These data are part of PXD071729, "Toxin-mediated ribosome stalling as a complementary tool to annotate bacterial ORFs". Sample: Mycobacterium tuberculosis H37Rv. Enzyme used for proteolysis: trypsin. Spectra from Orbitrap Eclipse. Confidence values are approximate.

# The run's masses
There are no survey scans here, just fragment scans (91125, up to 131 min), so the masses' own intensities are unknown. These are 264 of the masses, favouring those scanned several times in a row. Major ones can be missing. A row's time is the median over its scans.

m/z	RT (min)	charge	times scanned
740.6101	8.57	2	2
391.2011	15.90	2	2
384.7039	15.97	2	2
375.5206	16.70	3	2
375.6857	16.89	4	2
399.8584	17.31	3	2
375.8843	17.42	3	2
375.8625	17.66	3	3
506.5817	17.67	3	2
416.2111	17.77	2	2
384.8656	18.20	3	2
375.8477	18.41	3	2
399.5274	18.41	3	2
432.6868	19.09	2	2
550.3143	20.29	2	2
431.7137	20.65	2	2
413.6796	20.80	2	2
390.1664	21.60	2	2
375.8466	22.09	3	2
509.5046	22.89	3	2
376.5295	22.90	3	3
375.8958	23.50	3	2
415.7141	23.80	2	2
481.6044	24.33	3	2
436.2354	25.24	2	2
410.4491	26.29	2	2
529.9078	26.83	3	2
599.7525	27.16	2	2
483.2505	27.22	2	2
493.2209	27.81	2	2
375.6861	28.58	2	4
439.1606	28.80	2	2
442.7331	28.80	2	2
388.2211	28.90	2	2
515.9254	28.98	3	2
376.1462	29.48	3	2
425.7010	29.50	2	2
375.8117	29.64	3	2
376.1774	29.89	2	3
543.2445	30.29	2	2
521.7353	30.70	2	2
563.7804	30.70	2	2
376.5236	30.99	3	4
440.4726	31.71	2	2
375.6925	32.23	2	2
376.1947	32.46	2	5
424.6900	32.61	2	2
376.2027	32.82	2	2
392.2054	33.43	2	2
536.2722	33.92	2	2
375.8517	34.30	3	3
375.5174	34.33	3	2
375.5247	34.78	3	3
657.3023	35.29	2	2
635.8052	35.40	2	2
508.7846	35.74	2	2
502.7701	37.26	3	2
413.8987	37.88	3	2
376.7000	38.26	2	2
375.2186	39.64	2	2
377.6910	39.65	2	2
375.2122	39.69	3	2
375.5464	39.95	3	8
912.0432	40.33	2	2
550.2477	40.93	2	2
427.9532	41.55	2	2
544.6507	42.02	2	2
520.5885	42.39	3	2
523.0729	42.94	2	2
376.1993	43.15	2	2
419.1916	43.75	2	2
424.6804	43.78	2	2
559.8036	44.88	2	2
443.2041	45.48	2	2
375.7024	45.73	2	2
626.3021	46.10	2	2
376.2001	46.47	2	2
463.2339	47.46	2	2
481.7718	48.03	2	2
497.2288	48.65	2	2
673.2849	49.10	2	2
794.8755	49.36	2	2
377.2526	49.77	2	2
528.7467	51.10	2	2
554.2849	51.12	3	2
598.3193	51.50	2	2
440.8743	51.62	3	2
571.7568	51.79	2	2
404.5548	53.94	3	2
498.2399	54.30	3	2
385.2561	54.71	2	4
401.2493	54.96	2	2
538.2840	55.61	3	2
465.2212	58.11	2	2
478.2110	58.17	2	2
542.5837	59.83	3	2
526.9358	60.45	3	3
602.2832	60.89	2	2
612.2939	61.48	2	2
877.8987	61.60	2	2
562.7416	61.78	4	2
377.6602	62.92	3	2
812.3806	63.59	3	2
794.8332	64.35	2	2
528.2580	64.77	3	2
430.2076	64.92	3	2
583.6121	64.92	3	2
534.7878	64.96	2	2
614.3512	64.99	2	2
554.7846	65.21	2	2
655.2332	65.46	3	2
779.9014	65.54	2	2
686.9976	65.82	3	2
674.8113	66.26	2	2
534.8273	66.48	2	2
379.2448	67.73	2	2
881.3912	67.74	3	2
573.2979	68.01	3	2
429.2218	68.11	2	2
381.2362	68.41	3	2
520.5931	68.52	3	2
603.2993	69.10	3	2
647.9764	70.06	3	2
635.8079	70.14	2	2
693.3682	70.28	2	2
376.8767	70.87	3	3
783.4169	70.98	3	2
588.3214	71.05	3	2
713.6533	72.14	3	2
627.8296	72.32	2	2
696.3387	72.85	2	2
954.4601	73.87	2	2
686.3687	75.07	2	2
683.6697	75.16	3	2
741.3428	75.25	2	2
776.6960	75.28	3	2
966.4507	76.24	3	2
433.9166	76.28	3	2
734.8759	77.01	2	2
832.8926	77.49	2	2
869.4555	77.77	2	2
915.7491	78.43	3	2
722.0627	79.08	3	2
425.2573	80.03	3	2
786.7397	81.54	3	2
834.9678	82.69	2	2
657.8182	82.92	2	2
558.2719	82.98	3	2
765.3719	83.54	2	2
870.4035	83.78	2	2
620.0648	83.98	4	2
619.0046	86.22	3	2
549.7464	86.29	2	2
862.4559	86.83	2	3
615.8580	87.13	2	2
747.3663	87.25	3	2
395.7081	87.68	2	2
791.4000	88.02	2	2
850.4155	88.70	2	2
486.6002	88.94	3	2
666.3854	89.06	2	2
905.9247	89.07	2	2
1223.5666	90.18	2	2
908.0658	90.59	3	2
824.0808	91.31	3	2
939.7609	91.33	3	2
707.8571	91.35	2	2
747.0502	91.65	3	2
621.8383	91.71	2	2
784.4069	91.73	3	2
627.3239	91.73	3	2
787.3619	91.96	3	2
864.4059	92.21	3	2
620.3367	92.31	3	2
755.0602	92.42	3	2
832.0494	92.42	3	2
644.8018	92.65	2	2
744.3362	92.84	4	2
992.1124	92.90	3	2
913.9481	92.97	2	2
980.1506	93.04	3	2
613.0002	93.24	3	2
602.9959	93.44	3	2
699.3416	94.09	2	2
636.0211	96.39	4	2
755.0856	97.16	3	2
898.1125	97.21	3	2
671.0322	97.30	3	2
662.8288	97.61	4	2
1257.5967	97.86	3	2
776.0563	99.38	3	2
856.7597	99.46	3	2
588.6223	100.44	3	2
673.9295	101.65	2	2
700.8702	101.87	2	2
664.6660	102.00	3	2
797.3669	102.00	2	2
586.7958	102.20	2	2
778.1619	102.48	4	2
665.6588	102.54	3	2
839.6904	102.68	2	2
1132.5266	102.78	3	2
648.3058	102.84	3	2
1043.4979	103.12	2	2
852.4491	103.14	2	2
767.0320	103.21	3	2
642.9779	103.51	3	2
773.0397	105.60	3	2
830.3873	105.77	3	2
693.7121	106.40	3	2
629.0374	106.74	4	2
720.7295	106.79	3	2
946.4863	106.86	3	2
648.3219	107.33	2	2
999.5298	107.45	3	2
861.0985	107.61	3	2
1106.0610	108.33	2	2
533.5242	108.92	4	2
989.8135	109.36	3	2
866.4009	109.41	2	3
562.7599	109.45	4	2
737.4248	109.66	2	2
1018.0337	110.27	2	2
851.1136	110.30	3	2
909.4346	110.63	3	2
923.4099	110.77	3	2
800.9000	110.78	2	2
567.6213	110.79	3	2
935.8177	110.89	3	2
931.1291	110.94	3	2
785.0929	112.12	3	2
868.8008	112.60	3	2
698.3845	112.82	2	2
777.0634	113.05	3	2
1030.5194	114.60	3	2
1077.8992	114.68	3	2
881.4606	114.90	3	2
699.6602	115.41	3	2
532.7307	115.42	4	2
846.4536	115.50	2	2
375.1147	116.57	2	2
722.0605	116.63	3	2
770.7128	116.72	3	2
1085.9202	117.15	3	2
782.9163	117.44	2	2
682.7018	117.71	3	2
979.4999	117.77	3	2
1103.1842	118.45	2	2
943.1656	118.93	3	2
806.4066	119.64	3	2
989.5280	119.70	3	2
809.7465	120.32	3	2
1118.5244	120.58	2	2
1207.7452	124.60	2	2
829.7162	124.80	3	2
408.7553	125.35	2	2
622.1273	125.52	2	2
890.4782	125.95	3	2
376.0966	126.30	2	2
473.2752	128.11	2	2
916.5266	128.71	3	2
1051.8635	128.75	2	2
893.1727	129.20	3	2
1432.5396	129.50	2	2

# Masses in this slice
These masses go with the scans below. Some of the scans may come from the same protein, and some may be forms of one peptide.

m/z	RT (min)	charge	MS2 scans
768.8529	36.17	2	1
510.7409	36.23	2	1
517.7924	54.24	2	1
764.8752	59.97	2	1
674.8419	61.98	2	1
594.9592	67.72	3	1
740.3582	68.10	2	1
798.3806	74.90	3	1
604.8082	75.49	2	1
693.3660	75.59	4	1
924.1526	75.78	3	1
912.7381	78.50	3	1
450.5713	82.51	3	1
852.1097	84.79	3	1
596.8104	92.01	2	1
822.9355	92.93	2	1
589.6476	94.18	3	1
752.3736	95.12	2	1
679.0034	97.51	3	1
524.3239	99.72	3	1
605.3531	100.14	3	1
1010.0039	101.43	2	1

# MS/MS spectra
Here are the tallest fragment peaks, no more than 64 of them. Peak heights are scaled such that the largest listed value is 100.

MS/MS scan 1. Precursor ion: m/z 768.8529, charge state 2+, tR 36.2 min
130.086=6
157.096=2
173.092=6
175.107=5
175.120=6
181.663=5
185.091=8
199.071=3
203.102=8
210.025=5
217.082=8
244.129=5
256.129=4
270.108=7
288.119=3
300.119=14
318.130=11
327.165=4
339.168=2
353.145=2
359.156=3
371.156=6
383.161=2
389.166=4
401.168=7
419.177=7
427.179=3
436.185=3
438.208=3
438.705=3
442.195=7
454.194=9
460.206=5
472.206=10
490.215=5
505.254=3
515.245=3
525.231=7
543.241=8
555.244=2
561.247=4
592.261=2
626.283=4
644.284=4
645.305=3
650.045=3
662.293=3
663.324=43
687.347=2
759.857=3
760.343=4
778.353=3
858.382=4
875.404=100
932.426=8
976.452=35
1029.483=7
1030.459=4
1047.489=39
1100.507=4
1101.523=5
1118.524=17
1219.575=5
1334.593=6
Interpretation: TTDTAATPDGTC[Carbamidomethyl]AVR
P(correct): 0.99
Protein: Probable alanine rich hydrolase (Rv2765, I6XF92)
Fragment assignments:
175.120	y1
505.254	y4
663.324	y6
778.353	y7
875.404	y8
438.208	y8^2+
976.452	y9
1047.489	y10
1118.524	y11
1219.575	y12
1334.593	y13
203.102	b2
318.130	b3
419.177	b4
490.215	b5
561.247	b6
662.293	b7
858.382	y8-NH3
1029.483	y10-H2O
1030.459	y10-NH3
515.245	y10-H2O^2+
1100.507	y11-H2O
185.091	b2-H2O
300.119	b3-H2O
401.168	b4-H2O
472.206	b5-H2O
543.241	b6-H2O
644.284	b7-H2O
175.107	a2
760.343	precursor-NH3^2+
173.092	internal TA
199.071	internal TD-H2O
217.082	internal TD
244.129	internal TAA
270.108	internal PDG
288.119	internal DTA
359.156	internal DTAA
371.156	internal TPDG
389.166	internal TDTA

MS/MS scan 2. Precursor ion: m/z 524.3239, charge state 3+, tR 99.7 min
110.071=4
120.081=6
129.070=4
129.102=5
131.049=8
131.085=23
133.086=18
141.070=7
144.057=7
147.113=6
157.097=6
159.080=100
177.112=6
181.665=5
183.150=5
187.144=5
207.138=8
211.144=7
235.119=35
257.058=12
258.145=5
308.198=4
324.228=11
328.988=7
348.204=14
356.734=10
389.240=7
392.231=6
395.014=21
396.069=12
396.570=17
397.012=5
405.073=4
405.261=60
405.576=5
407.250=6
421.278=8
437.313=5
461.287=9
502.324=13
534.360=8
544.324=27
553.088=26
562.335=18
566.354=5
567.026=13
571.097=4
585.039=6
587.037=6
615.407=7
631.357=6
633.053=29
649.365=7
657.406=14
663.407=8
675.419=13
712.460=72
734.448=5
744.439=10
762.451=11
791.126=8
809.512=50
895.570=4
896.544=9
Interpretation: PHILTLSPPILLEK
P(correct): 0.99
Protein: Possible iron-regulated short-chain dehydrogenase/reductase (Rv3224, O05842)
Fragment assignments:
147.113	y1
389.240	y3
502.324	y4
615.407	y5
712.460	y6
356.734	y6^2+
809.512	y7
405.261	y7^2+
896.544	y8
235.119	b2
348.204	b3
461.287	b4
562.335	b5
675.419	b6
762.451	b7
129.102	y1-H2O
258.145	y2-H2O
544.324	b5-H2O
657.406	b6-H2O
744.439	b7-H2O
183.150	internal PI-CO
211.144	internal PI
308.198	internal PPI
324.228	internal PIL
421.278	internal PPIL
437.313	internal PILL
566.354	internal PILLE
663.407	internal PPILLE
110.071	imm(H)

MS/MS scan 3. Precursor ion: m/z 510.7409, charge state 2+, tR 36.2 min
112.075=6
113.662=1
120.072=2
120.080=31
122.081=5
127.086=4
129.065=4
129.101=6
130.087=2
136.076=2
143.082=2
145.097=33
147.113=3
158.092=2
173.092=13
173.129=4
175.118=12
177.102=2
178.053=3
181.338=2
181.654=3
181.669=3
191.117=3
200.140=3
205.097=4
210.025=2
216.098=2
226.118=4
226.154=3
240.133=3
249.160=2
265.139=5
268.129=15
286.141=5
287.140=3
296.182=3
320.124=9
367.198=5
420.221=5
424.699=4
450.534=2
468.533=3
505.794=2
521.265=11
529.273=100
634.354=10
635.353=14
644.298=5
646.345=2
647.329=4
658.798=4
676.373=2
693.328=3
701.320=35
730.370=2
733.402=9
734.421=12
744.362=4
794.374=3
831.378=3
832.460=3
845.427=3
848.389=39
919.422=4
Interpretation: TAFGDPQER
P(correct): 0.99
Protein: Probable alanine rich hydrolase (Rv2765, I6XF92)
Fragment assignments:
175.118	y1
529.273	y4
265.139	y4^2+
644.298	y5
701.320	y6
848.389	y7
424.699	y7^2+
919.422	y8
173.092	b2
158.092	y1-NH3
145.097	a2
177.102	internal FG-CO
205.097	internal FG
226.118	internal PQ
320.124	internal FGD
120.080	imm(F)

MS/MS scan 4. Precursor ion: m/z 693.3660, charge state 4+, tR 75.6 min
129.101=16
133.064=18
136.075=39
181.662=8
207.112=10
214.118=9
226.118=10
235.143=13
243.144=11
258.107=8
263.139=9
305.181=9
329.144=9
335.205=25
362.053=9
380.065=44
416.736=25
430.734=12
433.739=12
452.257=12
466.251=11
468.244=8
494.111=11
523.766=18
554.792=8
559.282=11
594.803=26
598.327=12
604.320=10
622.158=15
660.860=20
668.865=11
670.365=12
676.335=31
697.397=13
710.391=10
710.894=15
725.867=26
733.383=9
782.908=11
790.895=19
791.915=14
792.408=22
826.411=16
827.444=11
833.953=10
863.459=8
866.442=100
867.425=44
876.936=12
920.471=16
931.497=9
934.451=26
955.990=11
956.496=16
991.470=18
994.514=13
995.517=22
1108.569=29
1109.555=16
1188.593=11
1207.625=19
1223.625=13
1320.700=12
Interpretation: SRKPEVYADAAYVIVNKPATEYTGK
P(correct): 0.99
Protein: Possible iron-regulated short-chain dehydrogenase/reductase (Rv3224, O05842)
Fragment assignments:
305.181	y3
468.244	y4
994.514	y9
1108.569	y10
554.792	y10^2+
1207.625	y11
604.320	y11^2+
1320.700	y12
660.860	y12^2+
710.391	y13^2+
791.915	y14^2+
827.444	y15^2+
920.471	y17^2+
955.990	y18^2+
235.143	b4^2+
598.327	b5
697.397	b6
430.734	b7^2+
931.497	b8
466.251	b8^2+
523.766	b9^2+
559.282	b10^2+
1188.593	b11
594.803	b11^2+
676.335	b12^2+
725.867	b13^2+
129.101	y1-H2O
782.908	y14-H2O^2+
452.257	b4-NH3
214.118	internal VN
243.144	internal NK
258.107	internal ADA
263.139	internal VY
329.144	internal ADAA
136.075	imm(Y)
710.894	y13^2+ iso1
956.496	y18^2+ iso1

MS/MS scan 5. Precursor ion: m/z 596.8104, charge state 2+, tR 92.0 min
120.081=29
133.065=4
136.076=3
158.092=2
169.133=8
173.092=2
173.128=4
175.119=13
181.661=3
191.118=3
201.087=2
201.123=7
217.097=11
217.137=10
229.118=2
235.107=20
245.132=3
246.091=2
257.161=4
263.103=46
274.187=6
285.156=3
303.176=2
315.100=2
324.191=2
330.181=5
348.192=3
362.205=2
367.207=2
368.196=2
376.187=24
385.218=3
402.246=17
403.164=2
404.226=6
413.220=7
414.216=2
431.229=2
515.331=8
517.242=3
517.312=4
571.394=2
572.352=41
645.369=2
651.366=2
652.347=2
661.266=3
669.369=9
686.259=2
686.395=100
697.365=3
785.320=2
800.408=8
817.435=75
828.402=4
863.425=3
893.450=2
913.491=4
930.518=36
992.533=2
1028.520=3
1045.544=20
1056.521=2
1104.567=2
Interpretation: FDLMNGIQVR
P(correct): 0.99
Protein: Possible iron-regulated short-chain dehydrogenase/reductase (Rv3224, O05842)
Fragment assignments:
175.119	y1
274.187	y2
402.246	y3
515.331	y4
572.352	y5
686.395	y6
817.435	y7
930.518	y8
1045.544	y9
263.103	b2
376.187	b3
158.092	y1-NH3
257.161	y2-NH3
385.218	y3-NH3
669.369	y6-NH3
800.408	y7-NH3
913.491	y8-NH3
1028.520	y9-NH3
661.266	b6-NH3
235.107	a2
348.192	a3
201.123	internal DL-CO
217.137	internal LM-CO
229.118	internal DL
245.132	internal LM
246.091	internal MN
285.156	internal NGI
120.081	imm(F)

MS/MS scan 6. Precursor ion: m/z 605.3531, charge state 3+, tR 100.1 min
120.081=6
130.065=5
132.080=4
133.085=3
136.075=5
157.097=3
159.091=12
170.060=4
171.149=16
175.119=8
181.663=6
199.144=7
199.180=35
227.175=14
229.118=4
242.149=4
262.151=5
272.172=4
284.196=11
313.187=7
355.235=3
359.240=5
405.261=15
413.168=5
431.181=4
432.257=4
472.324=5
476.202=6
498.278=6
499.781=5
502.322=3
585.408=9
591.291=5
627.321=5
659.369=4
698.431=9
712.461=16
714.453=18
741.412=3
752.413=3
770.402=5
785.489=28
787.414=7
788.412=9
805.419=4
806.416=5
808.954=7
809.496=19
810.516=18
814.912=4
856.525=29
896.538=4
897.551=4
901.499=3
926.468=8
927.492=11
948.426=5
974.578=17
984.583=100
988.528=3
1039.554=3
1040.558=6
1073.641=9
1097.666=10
Against scan 2, the neutral mass is about 243.09 Da heavier. Shared peaks include that scan's y4, y6, y7^2+ and y8. Shifted by that mass: that scan's b3 to 591.291 (b5 here), b5 to 805.419 (b7 here).
Interpretation: ENPHILTLSPPILLEK
P(correct): 0.90
Protein: Possible iron-regulated short-chain dehydrogenase/reductase (Rv3224, O05842)
Fragment assignments:
502.322	y4
712.461	y6
405.261	y7^2+
896.538	y8
591.291	b5
805.419	b7
787.414	b7-H2O
Looks chimeric with: ILGAAAELIALR (2+), giving y1 175.119, b2 227.175, b3 284.196, b4 355.235, y3 359.240, y4 472.324, y5 585.408, y6 714.453, y7 785.489, y8 856.525, y10 984.583, y11 1097.666

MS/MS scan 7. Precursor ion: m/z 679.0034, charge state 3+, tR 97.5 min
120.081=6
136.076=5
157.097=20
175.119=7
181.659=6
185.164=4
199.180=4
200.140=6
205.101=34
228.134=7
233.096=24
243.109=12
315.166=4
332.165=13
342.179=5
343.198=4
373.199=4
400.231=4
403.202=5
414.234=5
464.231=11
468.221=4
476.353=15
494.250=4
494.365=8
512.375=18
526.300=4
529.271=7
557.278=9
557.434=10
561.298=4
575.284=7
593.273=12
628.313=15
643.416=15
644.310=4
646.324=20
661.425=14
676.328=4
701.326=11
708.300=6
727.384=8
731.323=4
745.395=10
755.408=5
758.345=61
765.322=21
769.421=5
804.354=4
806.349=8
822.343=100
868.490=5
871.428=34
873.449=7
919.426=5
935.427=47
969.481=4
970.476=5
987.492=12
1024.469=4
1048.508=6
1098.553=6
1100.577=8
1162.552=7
Interpretation: TMVATAAVQNLLGGDEAM[Oxidation]AR
P(correct): 0.99
Protein: Possible iron-regulated short-chain dehydrogenase/reductase (Rv3224, O05842)
Fragment assignments:
175.119	y1
464.231	y4
593.273	y5
708.300	y6
765.322	y7
822.343	y8
935.427	y9
468.221	y9^2+
1048.508	y10
1162.552	y11
233.096	b2
332.165	b3
403.202	b4
575.284	b6
646.324	b7
745.395	b8
873.449	b9
987.492	b10
1100.577	b11
400.231	y4-CH4SO
529.271	y5-CH4SO
701.326	y7-CH4SO
758.345	y8-CH4SO
871.428	y9-CH4SO
1098.553	y11-CH4SO
557.278	b6-H2O
628.313	b7-H2O
727.384	b8-H2O
969.481	b10-H2O
970.476	b10-NH3
205.101	a2
200.140	internal VQ-CO
228.134	internal VQ
243.109	internal QN
315.166	internal ATAA
342.179	internal VQN
343.198	internal VATA

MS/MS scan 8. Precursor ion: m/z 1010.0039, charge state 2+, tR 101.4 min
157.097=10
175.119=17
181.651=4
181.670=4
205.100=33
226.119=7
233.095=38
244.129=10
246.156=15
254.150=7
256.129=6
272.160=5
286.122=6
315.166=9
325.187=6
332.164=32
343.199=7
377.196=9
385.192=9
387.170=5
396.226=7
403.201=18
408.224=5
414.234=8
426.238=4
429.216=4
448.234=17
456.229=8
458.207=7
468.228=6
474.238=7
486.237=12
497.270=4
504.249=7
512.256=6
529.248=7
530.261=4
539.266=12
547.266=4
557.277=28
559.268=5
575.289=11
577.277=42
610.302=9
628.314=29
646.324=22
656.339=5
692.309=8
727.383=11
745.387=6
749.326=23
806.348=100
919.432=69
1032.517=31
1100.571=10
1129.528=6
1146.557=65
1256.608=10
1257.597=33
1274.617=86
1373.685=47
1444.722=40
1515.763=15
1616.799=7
Compared with scan 7, the neutral mass is about 16.00 Da lighter. Shared peaks include that scan's b2, b3, b4, b6, b7, b8, b11 and y1. Moved by the same mass: that scan's y4 to 448.234, y5 to 577.277, y6 to 692.309, y7 to 749.326, y8 to 806.348.
Interpretation: TMVATAAVQNLLGGDEAMAR
P(correct): 0.99
Protein: Possible iron-regulated short-chain dehydrogenase/reductase (Rv3224, O05842)
Fragment assignments:
175.119	y1
246.156	y2
377.196	y3
448.234	y4
577.277	y5
692.309	y6
749.326	y7
806.348	y8
919.432	y9
1032.517	y10
1146.557	y11
1274.617	y12
1373.685	y13
1444.722	y14
1515.763	y15
1616.799	y16
233.095	b2
332.164	b3
403.201	b4
504.249	b5
575.289	b6
646.324	b7
745.387	b8
1100.571	b11
559.268	y5-H2O
1129.528	y11-NH3
1256.608	y12-H2O
1257.597	y12-NH3
385.192	b4-H2O
486.237	b5-H2O
557.277	b6-H2O
628.314	b7-H2O
727.383	b8-H2O
205.100	a2
226.119	internal ATA-H2O
244.129	internal ATA
254.150	internal VAT-H2O
272.160	internal VAT
315.166	internal ATAA
343.199	internal VATA

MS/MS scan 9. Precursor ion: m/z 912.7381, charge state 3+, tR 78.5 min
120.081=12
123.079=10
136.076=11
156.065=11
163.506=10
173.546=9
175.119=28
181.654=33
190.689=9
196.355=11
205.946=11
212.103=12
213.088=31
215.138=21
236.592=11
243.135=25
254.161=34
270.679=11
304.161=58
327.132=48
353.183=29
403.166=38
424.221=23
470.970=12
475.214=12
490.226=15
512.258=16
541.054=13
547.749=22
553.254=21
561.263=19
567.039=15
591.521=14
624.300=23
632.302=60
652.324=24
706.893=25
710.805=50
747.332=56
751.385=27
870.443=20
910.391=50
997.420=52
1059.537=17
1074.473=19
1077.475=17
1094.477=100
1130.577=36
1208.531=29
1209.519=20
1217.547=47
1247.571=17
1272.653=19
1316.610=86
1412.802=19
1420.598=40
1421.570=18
Interpretation: IEC[Carbamidomethyl]YPAAHGFAVPDNPSYDAAADER
P(correct): 0.99
Protein: Probable alanine rich hydrolase (Rv2765, I6XF92)
Fragment assignments:
175.119	y1
304.161	y2
490.226	y4
561.263	y5
632.302	y6
747.332	y7
910.391	y8
997.420	y9
1094.477	y10
547.749	y10^2+
1208.531	y11
1420.598	y13
710.805	y13^2+
243.135	b2
403.166	b3
1217.547	b11
1316.610	b12
1077.475	y21-NH3^2+
215.138	a2
212.103	internal NP
213.088	internal PD
327.132	internal PDN
120.081	imm(F)
136.076	imm(Y)

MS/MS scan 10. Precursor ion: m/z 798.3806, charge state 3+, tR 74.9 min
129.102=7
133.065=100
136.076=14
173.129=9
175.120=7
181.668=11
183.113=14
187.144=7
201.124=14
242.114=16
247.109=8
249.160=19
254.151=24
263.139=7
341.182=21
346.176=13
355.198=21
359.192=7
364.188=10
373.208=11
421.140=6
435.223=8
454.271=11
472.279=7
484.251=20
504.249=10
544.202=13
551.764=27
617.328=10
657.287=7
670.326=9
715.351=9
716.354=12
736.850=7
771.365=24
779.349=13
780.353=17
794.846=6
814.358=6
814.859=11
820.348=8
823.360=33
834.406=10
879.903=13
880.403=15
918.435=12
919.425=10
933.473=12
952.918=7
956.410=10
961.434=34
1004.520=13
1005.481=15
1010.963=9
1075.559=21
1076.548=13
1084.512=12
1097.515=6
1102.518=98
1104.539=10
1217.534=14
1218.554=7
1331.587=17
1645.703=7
Interpretation: ISATVYIGGAENDPSFTADHAEK
P(correct): 0.99
Protein: Probable alanine rich hydrolase (Rv2765, I6XF92)
Fragment assignments:
484.251	y4
670.326	y6
771.365	y7
918.435	y8
1005.481	y9
1102.518	y10
551.764	y10^2+
1217.534	y11
1331.587	y12
794.846	y15^2+
1645.703	y16
823.360	y16^2+
879.903	y17^2+
961.434	y18^2+
1010.963	y19^2+
201.124	b2
373.208	b4
472.279	b5
129.102	y1-H2O
1084.512	y10-H2O
657.287	y12-H2O^2+
814.358	y16-H2O^2+
814.859	y16-NH3^2+
952.918	y18-NH3^2+
183.113	b2-H2O
254.151	b3-H2O
355.198	b4-H2O
454.271	b5-H2O
617.328	b6-H2O
173.129	a2
263.139	internal VY
346.176	internal TVY-H2O
359.192	internal SATV
364.188	internal TVY
435.223	internal ATVY
504.249	internal PSFTA
136.076	imm(Y)
880.403	y17^2+ iso1

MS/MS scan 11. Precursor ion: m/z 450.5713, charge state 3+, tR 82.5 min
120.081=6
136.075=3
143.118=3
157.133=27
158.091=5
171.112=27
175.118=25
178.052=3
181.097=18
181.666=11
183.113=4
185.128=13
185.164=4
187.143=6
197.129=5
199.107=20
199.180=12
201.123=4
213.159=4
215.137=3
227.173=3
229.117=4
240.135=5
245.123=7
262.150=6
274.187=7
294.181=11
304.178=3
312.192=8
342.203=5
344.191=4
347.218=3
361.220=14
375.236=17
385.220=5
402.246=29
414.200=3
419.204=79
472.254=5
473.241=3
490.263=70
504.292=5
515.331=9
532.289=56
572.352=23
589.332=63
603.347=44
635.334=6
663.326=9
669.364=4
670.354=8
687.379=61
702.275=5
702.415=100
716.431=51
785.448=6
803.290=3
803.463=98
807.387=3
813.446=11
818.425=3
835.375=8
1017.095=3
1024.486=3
Compared with scan 5, the neutral mass is about 157.09 Da heavier. The peaks in common include scan 5's y1, y2, y3, y4 and y5.
Interpretation: RFDLMN[Deamidated]GIQVR
P(correct): 0.99
Protein: Possible iron-regulated short-chain dehydrogenase/reductase (Rv3224, O05842)
Fragment assignments:
175.118	y1
274.187	y2
402.246	y3
515.331	y4
572.352	y5
687.379	y6
344.191	y6^2+
818.425	y7
304.178	b2
419.204	b3
532.289	b4
663.326	b5
835.375	b7
158.091	y1-NH3
385.220	y3-NH3
670.354	y6-NH3
504.292	a4
635.334	a5
807.387	a7
414.200	internal N[Deamidated]GIQ
120.081	imm(F)

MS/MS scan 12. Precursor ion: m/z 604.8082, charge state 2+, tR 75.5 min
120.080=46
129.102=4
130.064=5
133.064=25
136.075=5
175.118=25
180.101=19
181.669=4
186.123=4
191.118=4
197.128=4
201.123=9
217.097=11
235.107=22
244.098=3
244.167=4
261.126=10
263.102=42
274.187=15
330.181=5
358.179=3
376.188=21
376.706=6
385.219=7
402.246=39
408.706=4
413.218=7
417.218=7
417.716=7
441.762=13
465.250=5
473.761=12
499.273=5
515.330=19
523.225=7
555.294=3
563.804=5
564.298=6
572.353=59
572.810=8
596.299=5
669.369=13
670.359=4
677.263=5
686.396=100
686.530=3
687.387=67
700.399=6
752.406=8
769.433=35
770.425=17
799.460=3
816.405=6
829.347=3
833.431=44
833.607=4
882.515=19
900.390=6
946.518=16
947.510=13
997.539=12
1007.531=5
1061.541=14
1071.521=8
Relative to scan 5, this peptide measures about 16.00 Da heavier. Recurring here: that scan's b2, b3, y1, y2, y3, y4, y5 and y6. Shifted by that mass: that scan's y7 to 833.431, y8 to 946.518, y9 to 1061.541.
Interpretation: FDLM[Oxidation]NGIQVR
P(correct): 0.99
Protein: Possible iron-regulated short-chain dehydrogenase/reductase (Rv3224, O05842)
Fragment assignments:
175.118	y1
274.187	y2
402.246	y3
515.330	y4
572.353	y5
686.396	y6
833.431	y7
417.218	y7^2+
946.518	y8
473.761	y8^2+
1061.541	y9
263.102	b2
376.188	b3
523.225	b4
385.219	y3-NH3
669.369	y6-NH3
769.433	y7-CH4SO
816.405	y7-NH3
408.706	y7-NH3^2+
882.515	y8-CH4SO
441.762	y8-CH4SO^2+
465.250	y8-NH3^2+
997.539	y9-CH4SO
358.179	b3-H2O
677.263	b6-NH3
235.107	a2
572.810	precursor-CH4SO^2+
596.299	precursor-NH3^2+
261.126	internal LM[Oxidation]
413.218	internal NGIQ
120.080	imm(F)
417.716	y7^2+ iso1

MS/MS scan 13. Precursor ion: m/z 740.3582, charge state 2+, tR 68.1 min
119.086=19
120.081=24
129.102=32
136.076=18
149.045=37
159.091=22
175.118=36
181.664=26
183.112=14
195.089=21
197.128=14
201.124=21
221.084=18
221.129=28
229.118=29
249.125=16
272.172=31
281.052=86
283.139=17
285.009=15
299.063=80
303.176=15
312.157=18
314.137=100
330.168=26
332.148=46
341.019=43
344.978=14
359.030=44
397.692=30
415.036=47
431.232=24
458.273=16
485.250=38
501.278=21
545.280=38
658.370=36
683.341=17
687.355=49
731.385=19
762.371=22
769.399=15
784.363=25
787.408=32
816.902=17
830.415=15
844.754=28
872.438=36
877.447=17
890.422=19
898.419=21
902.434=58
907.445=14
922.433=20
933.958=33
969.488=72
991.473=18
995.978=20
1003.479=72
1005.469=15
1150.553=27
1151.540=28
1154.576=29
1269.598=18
Interpretation: LDTFTDELNQQR
P(correct): 0.99
Protein: Possible Mce-family lipoprotein LprK (Mce-family lipoprotein Mce1E) (lprK, O07417)
Fragment assignments:
175.118	y1
303.176	y2
431.232	y3
545.280	y4
658.370	y5
787.408	y6
902.434	y7
1003.479	y8
1150.553	y9
229.118	b2
330.168	b3
769.399	y6-H2O
312.157	b3-H2O
201.124	a2
120.081	imm(F)

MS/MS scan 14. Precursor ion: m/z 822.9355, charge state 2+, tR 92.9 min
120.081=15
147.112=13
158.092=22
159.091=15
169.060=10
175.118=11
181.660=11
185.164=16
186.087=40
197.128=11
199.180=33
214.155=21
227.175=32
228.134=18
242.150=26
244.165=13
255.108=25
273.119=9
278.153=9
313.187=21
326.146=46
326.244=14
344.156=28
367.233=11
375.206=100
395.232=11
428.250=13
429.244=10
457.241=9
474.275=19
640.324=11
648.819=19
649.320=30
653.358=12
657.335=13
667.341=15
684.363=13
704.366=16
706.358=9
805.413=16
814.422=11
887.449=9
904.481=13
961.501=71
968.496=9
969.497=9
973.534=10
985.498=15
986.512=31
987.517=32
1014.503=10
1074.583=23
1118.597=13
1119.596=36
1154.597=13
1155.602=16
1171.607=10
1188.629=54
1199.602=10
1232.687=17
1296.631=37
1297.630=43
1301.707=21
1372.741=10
Interpretation: NASAINLGSITEVPMK
P(correct): 0.99
Protein: Possible iron-regulated short-chain dehydrogenase/reductase (Rv3224, O05842)
Fragment assignments:
147.112	y1
278.153	y2
375.206	y3
474.275	y4
704.366	y6
904.481	y8
961.501	y9
1074.583	y10
1188.629	y11
1301.707	y12
1372.741	y13
186.087	b2
273.119	b3
344.156	b4
457.241	b5
684.363	b7
1171.607	b12
887.449	y8-NH3
169.060	b2-NH3
255.108	b3-H2O
326.146	b4-H2O
667.341	b7-NH3
158.092	a2
429.244	a5
814.422	precursor-NH3^2+
197.128	internal VP
228.134	internal IN

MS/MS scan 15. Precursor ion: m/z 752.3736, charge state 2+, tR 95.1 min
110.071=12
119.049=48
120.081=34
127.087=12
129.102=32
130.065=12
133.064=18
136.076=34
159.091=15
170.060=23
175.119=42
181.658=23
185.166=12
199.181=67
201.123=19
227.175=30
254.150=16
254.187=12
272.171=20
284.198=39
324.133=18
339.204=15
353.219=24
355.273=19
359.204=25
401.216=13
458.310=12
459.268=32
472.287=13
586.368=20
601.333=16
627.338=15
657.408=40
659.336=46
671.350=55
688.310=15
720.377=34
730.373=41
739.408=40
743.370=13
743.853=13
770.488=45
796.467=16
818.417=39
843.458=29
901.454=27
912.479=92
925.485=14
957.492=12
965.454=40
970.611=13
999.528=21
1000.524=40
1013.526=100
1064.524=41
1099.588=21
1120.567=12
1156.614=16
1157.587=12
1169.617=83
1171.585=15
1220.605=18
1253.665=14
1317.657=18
Interpretation: WPGVVM[Oxidation]FPDAGGVR
P(correct): 0.99
Protein: Probable alanine rich hydrolase (Rv2765, I6XF92)
Fragment assignments:
175.119	y1
459.268	y5
671.350	y7
818.417	y8
965.454	y9
1064.524	y10
1220.605	y12
1317.657	y13
659.336	y13^2+
901.454	y9-CH4SO
1000.524	y10-CH4SO
1099.588	y11-CH4SO
1156.614	y12-CH4SO
1253.665	y13-CH4SO
627.338	y13-CH4SO^2+
720.377	precursor-CH4SO^2+
743.370	precursor-H2O^2+
254.150	internal PGV
353.219	internal PGVV
120.081	imm(F)
159.091	imm(W)

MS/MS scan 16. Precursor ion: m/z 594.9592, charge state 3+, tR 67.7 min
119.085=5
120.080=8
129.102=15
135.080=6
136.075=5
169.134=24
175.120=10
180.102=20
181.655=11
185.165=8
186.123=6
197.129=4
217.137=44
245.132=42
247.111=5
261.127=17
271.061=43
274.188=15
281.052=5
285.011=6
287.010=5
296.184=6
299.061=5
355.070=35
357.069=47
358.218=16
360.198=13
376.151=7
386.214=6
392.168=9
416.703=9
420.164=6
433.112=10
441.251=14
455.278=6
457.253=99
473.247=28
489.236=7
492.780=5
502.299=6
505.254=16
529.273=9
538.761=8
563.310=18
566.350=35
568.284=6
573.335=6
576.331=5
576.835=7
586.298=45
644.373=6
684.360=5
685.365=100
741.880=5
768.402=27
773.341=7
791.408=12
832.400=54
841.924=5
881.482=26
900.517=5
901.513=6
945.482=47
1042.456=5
Interpretation: VC[Carbamidomethyl]VGHGYPDGPAALDVR
P(correct): 0.75
Protein: Zinc chaperone Rv0106 (Rv0106, P9WPI5), if the peptide is right
Fragment assignments:
175.120	y1
274.188	y2
502.299	y4
573.335	y5
644.373	y6
773.341	b7
136.075	imm(Y)
Looks chimeric with: LMLM[Oxidation]VEPGAGR (2+), giving b2 245.132, b3 358.218, y4 360.198, y5 457.253, b4 505.254, y6 586.298, y7 685.365, y8 832.400, y9 945.482

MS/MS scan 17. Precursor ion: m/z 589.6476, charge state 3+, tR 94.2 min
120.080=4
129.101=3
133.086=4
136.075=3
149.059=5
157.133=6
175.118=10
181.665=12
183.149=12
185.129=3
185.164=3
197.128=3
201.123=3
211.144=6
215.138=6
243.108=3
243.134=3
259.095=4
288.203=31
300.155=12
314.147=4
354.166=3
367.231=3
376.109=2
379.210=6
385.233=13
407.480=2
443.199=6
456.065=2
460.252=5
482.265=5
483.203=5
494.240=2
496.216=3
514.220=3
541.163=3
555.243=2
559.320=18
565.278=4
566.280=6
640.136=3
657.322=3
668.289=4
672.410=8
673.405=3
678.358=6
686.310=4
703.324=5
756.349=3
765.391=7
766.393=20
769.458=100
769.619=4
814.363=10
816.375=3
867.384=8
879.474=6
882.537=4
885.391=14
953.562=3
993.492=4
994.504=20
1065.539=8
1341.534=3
Interpretation: ELEEAGGQALPIVGDIR
P(correct): 0.99
Protein: Possible iron-regulated short-chain dehydrogenase/reductase (Rv3224, O05842)
Fragment assignments:
175.118	y1
288.203	y2
460.252	y4
559.320	y5
672.410	y6
769.458	y7
385.233	y7^2+
882.537	y8
953.562	y9
243.134	b2
686.310	b7
814.363	b8
885.391	b9
354.166	b3-H2O
483.203	b4-H2O
668.289	b7-H2O
867.384	b9-H2O
215.138	a2
157.133	internal AL-CO
183.149	internal LP-CO
185.129	internal AL
211.144	internal LP
243.108	internal GGQ
259.095	internal EE
314.147	internal AGGQ
482.265	internal PIVGD

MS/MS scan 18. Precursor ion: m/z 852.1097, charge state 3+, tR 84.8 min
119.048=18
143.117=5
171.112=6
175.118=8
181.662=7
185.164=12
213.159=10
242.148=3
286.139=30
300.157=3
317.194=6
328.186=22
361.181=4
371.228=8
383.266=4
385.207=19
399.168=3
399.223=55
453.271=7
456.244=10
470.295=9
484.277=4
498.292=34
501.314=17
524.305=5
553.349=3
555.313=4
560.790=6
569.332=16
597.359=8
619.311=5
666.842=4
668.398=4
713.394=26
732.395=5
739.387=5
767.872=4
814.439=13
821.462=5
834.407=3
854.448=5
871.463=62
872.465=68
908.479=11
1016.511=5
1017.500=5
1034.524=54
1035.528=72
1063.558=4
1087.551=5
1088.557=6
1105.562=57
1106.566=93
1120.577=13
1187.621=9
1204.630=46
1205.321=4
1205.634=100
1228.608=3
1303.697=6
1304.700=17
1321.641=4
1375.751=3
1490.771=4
Interpretation: VAAAAAFHPGGLVANSPDSPHLLADR
P(correct): 0.90
Protein: Probable alanine rich hydrolase (Rv2765, I6XF92)
Fragment assignments:
175.118	y1
361.181	y3
821.462	y7
908.479	y8
1120.577	y10
560.790	y10^2+
1321.641	y12
171.112	b2
242.148	b3
739.387	b8
1063.558	b12
569.332	y5-H2O
1088.557	b23-H2O^2+
143.117	a2
Looks chimeric with: LVDAVVAYGTPDAIAAR (2+), giving b2 213.159, y3 317.194, b3 328.186, b4 399.223, b5 498.292, y5 501.314, b6 597.359, b7 668.398, y7 713.394, y8 814.439, y9 871.463, y10 1034.524, y11 1105.562, y12 1204.630, y13 1303.697

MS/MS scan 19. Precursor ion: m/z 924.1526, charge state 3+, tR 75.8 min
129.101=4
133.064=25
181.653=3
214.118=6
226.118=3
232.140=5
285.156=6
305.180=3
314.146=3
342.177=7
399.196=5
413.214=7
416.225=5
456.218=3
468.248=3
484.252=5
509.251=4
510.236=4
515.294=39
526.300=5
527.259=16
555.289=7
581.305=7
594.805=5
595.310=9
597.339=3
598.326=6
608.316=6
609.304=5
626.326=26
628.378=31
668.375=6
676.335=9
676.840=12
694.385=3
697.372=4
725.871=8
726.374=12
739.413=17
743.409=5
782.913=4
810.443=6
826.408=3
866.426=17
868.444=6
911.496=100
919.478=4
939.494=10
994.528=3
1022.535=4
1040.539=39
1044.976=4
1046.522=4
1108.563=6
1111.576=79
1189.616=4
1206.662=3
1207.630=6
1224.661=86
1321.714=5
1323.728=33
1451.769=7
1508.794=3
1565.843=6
Same neutral mass as scan 4, in a different charge state and at about the same time. Recurring here: scan 4's b11^2+, b12^2+, b13^2+, y3, y4, y9, y10 and y11.
Interpretation: SRKPEVYADAAYVIVNKPATEYTGK
P(correct): 0.90
Protein: Possible iron-regulated short-chain dehydrogenase/reductase (Rv3224, O05842)
Fragment assignments:
305.180	y3
468.248	y4
866.426	y8
994.528	y9
1108.563	y10
1207.630	y11
598.326	b5
1046.522	b9
594.805	b11^2+
676.335	b12^2+
725.871	b13^2+
129.101	y1-H2O
1189.616	y11-H2O
595.310	y11-H2O^2+
782.913	y14-H2O^2+
581.305	b5-NH3
676.840	b12^2+ iso1
726.374	b13^2+ iso1

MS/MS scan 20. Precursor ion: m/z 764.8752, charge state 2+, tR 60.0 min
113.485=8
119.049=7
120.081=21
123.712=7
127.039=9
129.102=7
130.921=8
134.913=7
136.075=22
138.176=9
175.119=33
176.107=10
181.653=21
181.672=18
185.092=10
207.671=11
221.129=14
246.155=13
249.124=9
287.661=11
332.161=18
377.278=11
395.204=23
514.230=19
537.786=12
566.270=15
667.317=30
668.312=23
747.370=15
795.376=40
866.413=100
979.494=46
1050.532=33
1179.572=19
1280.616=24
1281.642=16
Interpretation: FTTEAIAQTGNGYR
P(correct): 0.99
Protein: Lipid/polyisoprenoid-binding YceI-like domain-containing protein (Rv1890c, O07742)
Fragment assignments:
175.119	y1
395.204	y3
566.270	y5
667.317	y6
795.376	y7
866.413	y8
979.494	y9
1050.532	y10
1179.572	y11
1280.616	y12
249.124	b2
332.161	b3-H2O
221.129	a2
120.081	imm(F)
136.075	imm(Y)

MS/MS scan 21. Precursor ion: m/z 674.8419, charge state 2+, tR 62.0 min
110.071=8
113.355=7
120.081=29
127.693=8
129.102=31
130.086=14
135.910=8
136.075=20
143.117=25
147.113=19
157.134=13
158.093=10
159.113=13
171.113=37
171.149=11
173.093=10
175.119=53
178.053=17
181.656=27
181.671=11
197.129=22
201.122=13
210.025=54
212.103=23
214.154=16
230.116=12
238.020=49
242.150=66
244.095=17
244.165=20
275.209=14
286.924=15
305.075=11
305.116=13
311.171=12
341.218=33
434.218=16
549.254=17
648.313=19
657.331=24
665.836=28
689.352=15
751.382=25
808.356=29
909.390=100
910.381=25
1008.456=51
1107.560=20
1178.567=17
Interpretation: VAAVVTC[Carbamidomethyl]VDC[Carbamidomethyl]VR
P(correct): 0.99
Protein: Zinc chaperone Rv0106 (Rv0106, P9WPI5)
Fragment assignments:
175.119	y1
434.218	y3
648.313	y5
909.390	y7
1008.456	y8
1178.567	y10
171.113	b2
242.150	b3
341.218	b4
158.093	y1-NH3
143.117	a2
214.154	a3
665.836	precursor-H2O^2+
201.122	internal VT

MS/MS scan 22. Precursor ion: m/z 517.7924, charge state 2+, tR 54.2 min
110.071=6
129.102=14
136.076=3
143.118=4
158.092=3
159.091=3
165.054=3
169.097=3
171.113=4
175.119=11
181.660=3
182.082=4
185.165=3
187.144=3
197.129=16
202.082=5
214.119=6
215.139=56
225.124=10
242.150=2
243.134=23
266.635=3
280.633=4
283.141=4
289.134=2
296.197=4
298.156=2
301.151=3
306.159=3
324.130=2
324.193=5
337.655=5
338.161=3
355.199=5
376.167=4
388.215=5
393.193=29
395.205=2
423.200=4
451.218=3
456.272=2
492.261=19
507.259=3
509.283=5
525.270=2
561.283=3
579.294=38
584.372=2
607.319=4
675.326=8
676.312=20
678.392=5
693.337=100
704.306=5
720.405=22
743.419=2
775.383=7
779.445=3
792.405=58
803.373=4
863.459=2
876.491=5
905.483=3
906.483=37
Interpretation: KWLRPTAY
P(correct): 0.90
Protein: Possible iron-regulated short-chain dehydrogenase/reductase (Rv3224, O05842)
Fragment assignments:
182.082	y1
451.218	y4
607.319	y5
720.405	y6
906.483	y7
584.372	b4
298.156	b2-NH3
509.283	precursor-NH3^2+
136.076	imm(Y)
159.091	imm(W)

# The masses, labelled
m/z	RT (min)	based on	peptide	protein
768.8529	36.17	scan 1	TTDTAATPDGTC[Carbamidomethyl]AVR	Probable alanine rich hydrolase (I6XF92)
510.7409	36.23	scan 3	TAFGDPQER	Probable alanine rich hydrolase (I6XF92)
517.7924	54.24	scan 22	KWLRPTAY	Possible iron-regulated short-chain dehydrogenase/reductase (O05842)
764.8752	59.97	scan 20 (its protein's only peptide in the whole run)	FTTEAIAQTGNGYR	Lipid/polyisoprenoid-binding YceI-like domain-containing protein (O07742) (rests on one peptide)
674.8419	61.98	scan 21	VAAVVTC[Carbamidomethyl]VDC[Carbamidomethyl]VR	Rv0106
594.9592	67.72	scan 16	VC[Carbamidomethyl]VGHGYPDGPAALDVR (uncertain)	Rv0106, if the peptide is right
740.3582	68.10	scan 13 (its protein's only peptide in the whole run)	LDTFTDELNQQR	lprK (rests on one peptide)
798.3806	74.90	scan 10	ISATVYIGGAENDPSFTADHAEK	Probable alanine rich hydrolase (I6XF92)
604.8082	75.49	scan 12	FDLM[Oxidation]NGIQVR	Possible iron-regulated short-chain dehydrogenase/reductase (O05842)
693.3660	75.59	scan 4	SRKPEVYADAAYVIVNKPATEYTGK	Possible iron-regulated short-chain dehydrogenase/reductase (O05842)
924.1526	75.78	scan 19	SRKPEVYADAAYVIVNKPATEYTGK	Possible iron-regulated short-chain dehydrogenase/reductase (O05842)
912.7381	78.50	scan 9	IEC[Carbamidomethyl]YPAAHGFAVPDNPSYDAAADER	Probable alanine rich hydrolase (I6XF92)
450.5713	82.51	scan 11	RFDLMN[Deamidated]GIQVR	Possible iron-regulated short-chain dehydrogenase/reductase (O05842)
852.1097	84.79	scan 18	VAAAAAFHPGGLVANSPDSPHLLADR	Probable alanine rich hydrolase (I6XF92)
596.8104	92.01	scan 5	FDLMNGIQVR	Possible iron-regulated short-chain dehydrogenase/reductase (O05842)
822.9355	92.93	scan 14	NASAINLGSITEVPMK	Possible iron-regulated short-chain dehydrogenase/reductase (O05842)
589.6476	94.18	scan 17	ELEEAGGQALPIVGDIR	Possible iron-regulated short-chain dehydrogenase/reductase (O05842)
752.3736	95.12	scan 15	WPGVVM[Oxidation]FPDAGGVR	Probable alanine rich hydrolase (I6XF92)
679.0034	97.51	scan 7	TMVATAAVQNLLGGDEAM[Oxidation]AR	Possible iron-regulated short-chain dehydrogenase/reductase (O05842)
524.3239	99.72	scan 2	PHILTLSPPILLEK	Possible iron-regulated short-chain dehydrogenase/reductase (O05842)
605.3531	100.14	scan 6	ENPHILTLSPPILLEK	Possible iron-regulated short-chain dehydrogenase/reductase (O05842)
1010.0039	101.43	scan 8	TMVATAAVQNLLGGDEAMAR	Possible iron-regulated short-chain dehydrogenase/reductase (O05842)

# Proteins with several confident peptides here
- Scans 1, 3, 9, 10, 15 and 18: 6 peptides of Probable alanine rich hydrolase (Rv2765, I6XF92). These scans cover residues 4-18, 28-41, 77-85, 145-193 and 207-231 of its 245 residues.
- Scans 2, 4, 5, 6, 7, 8, 11, 12, 14, 17, 19 and 22: 9 peptides of Possible iron-regulated short-chain dehydrogenase/reductase (Rv3224, O05842). These scans cover residues 55-71, 96-122, 139-162 and 194-238 of its 282 residues.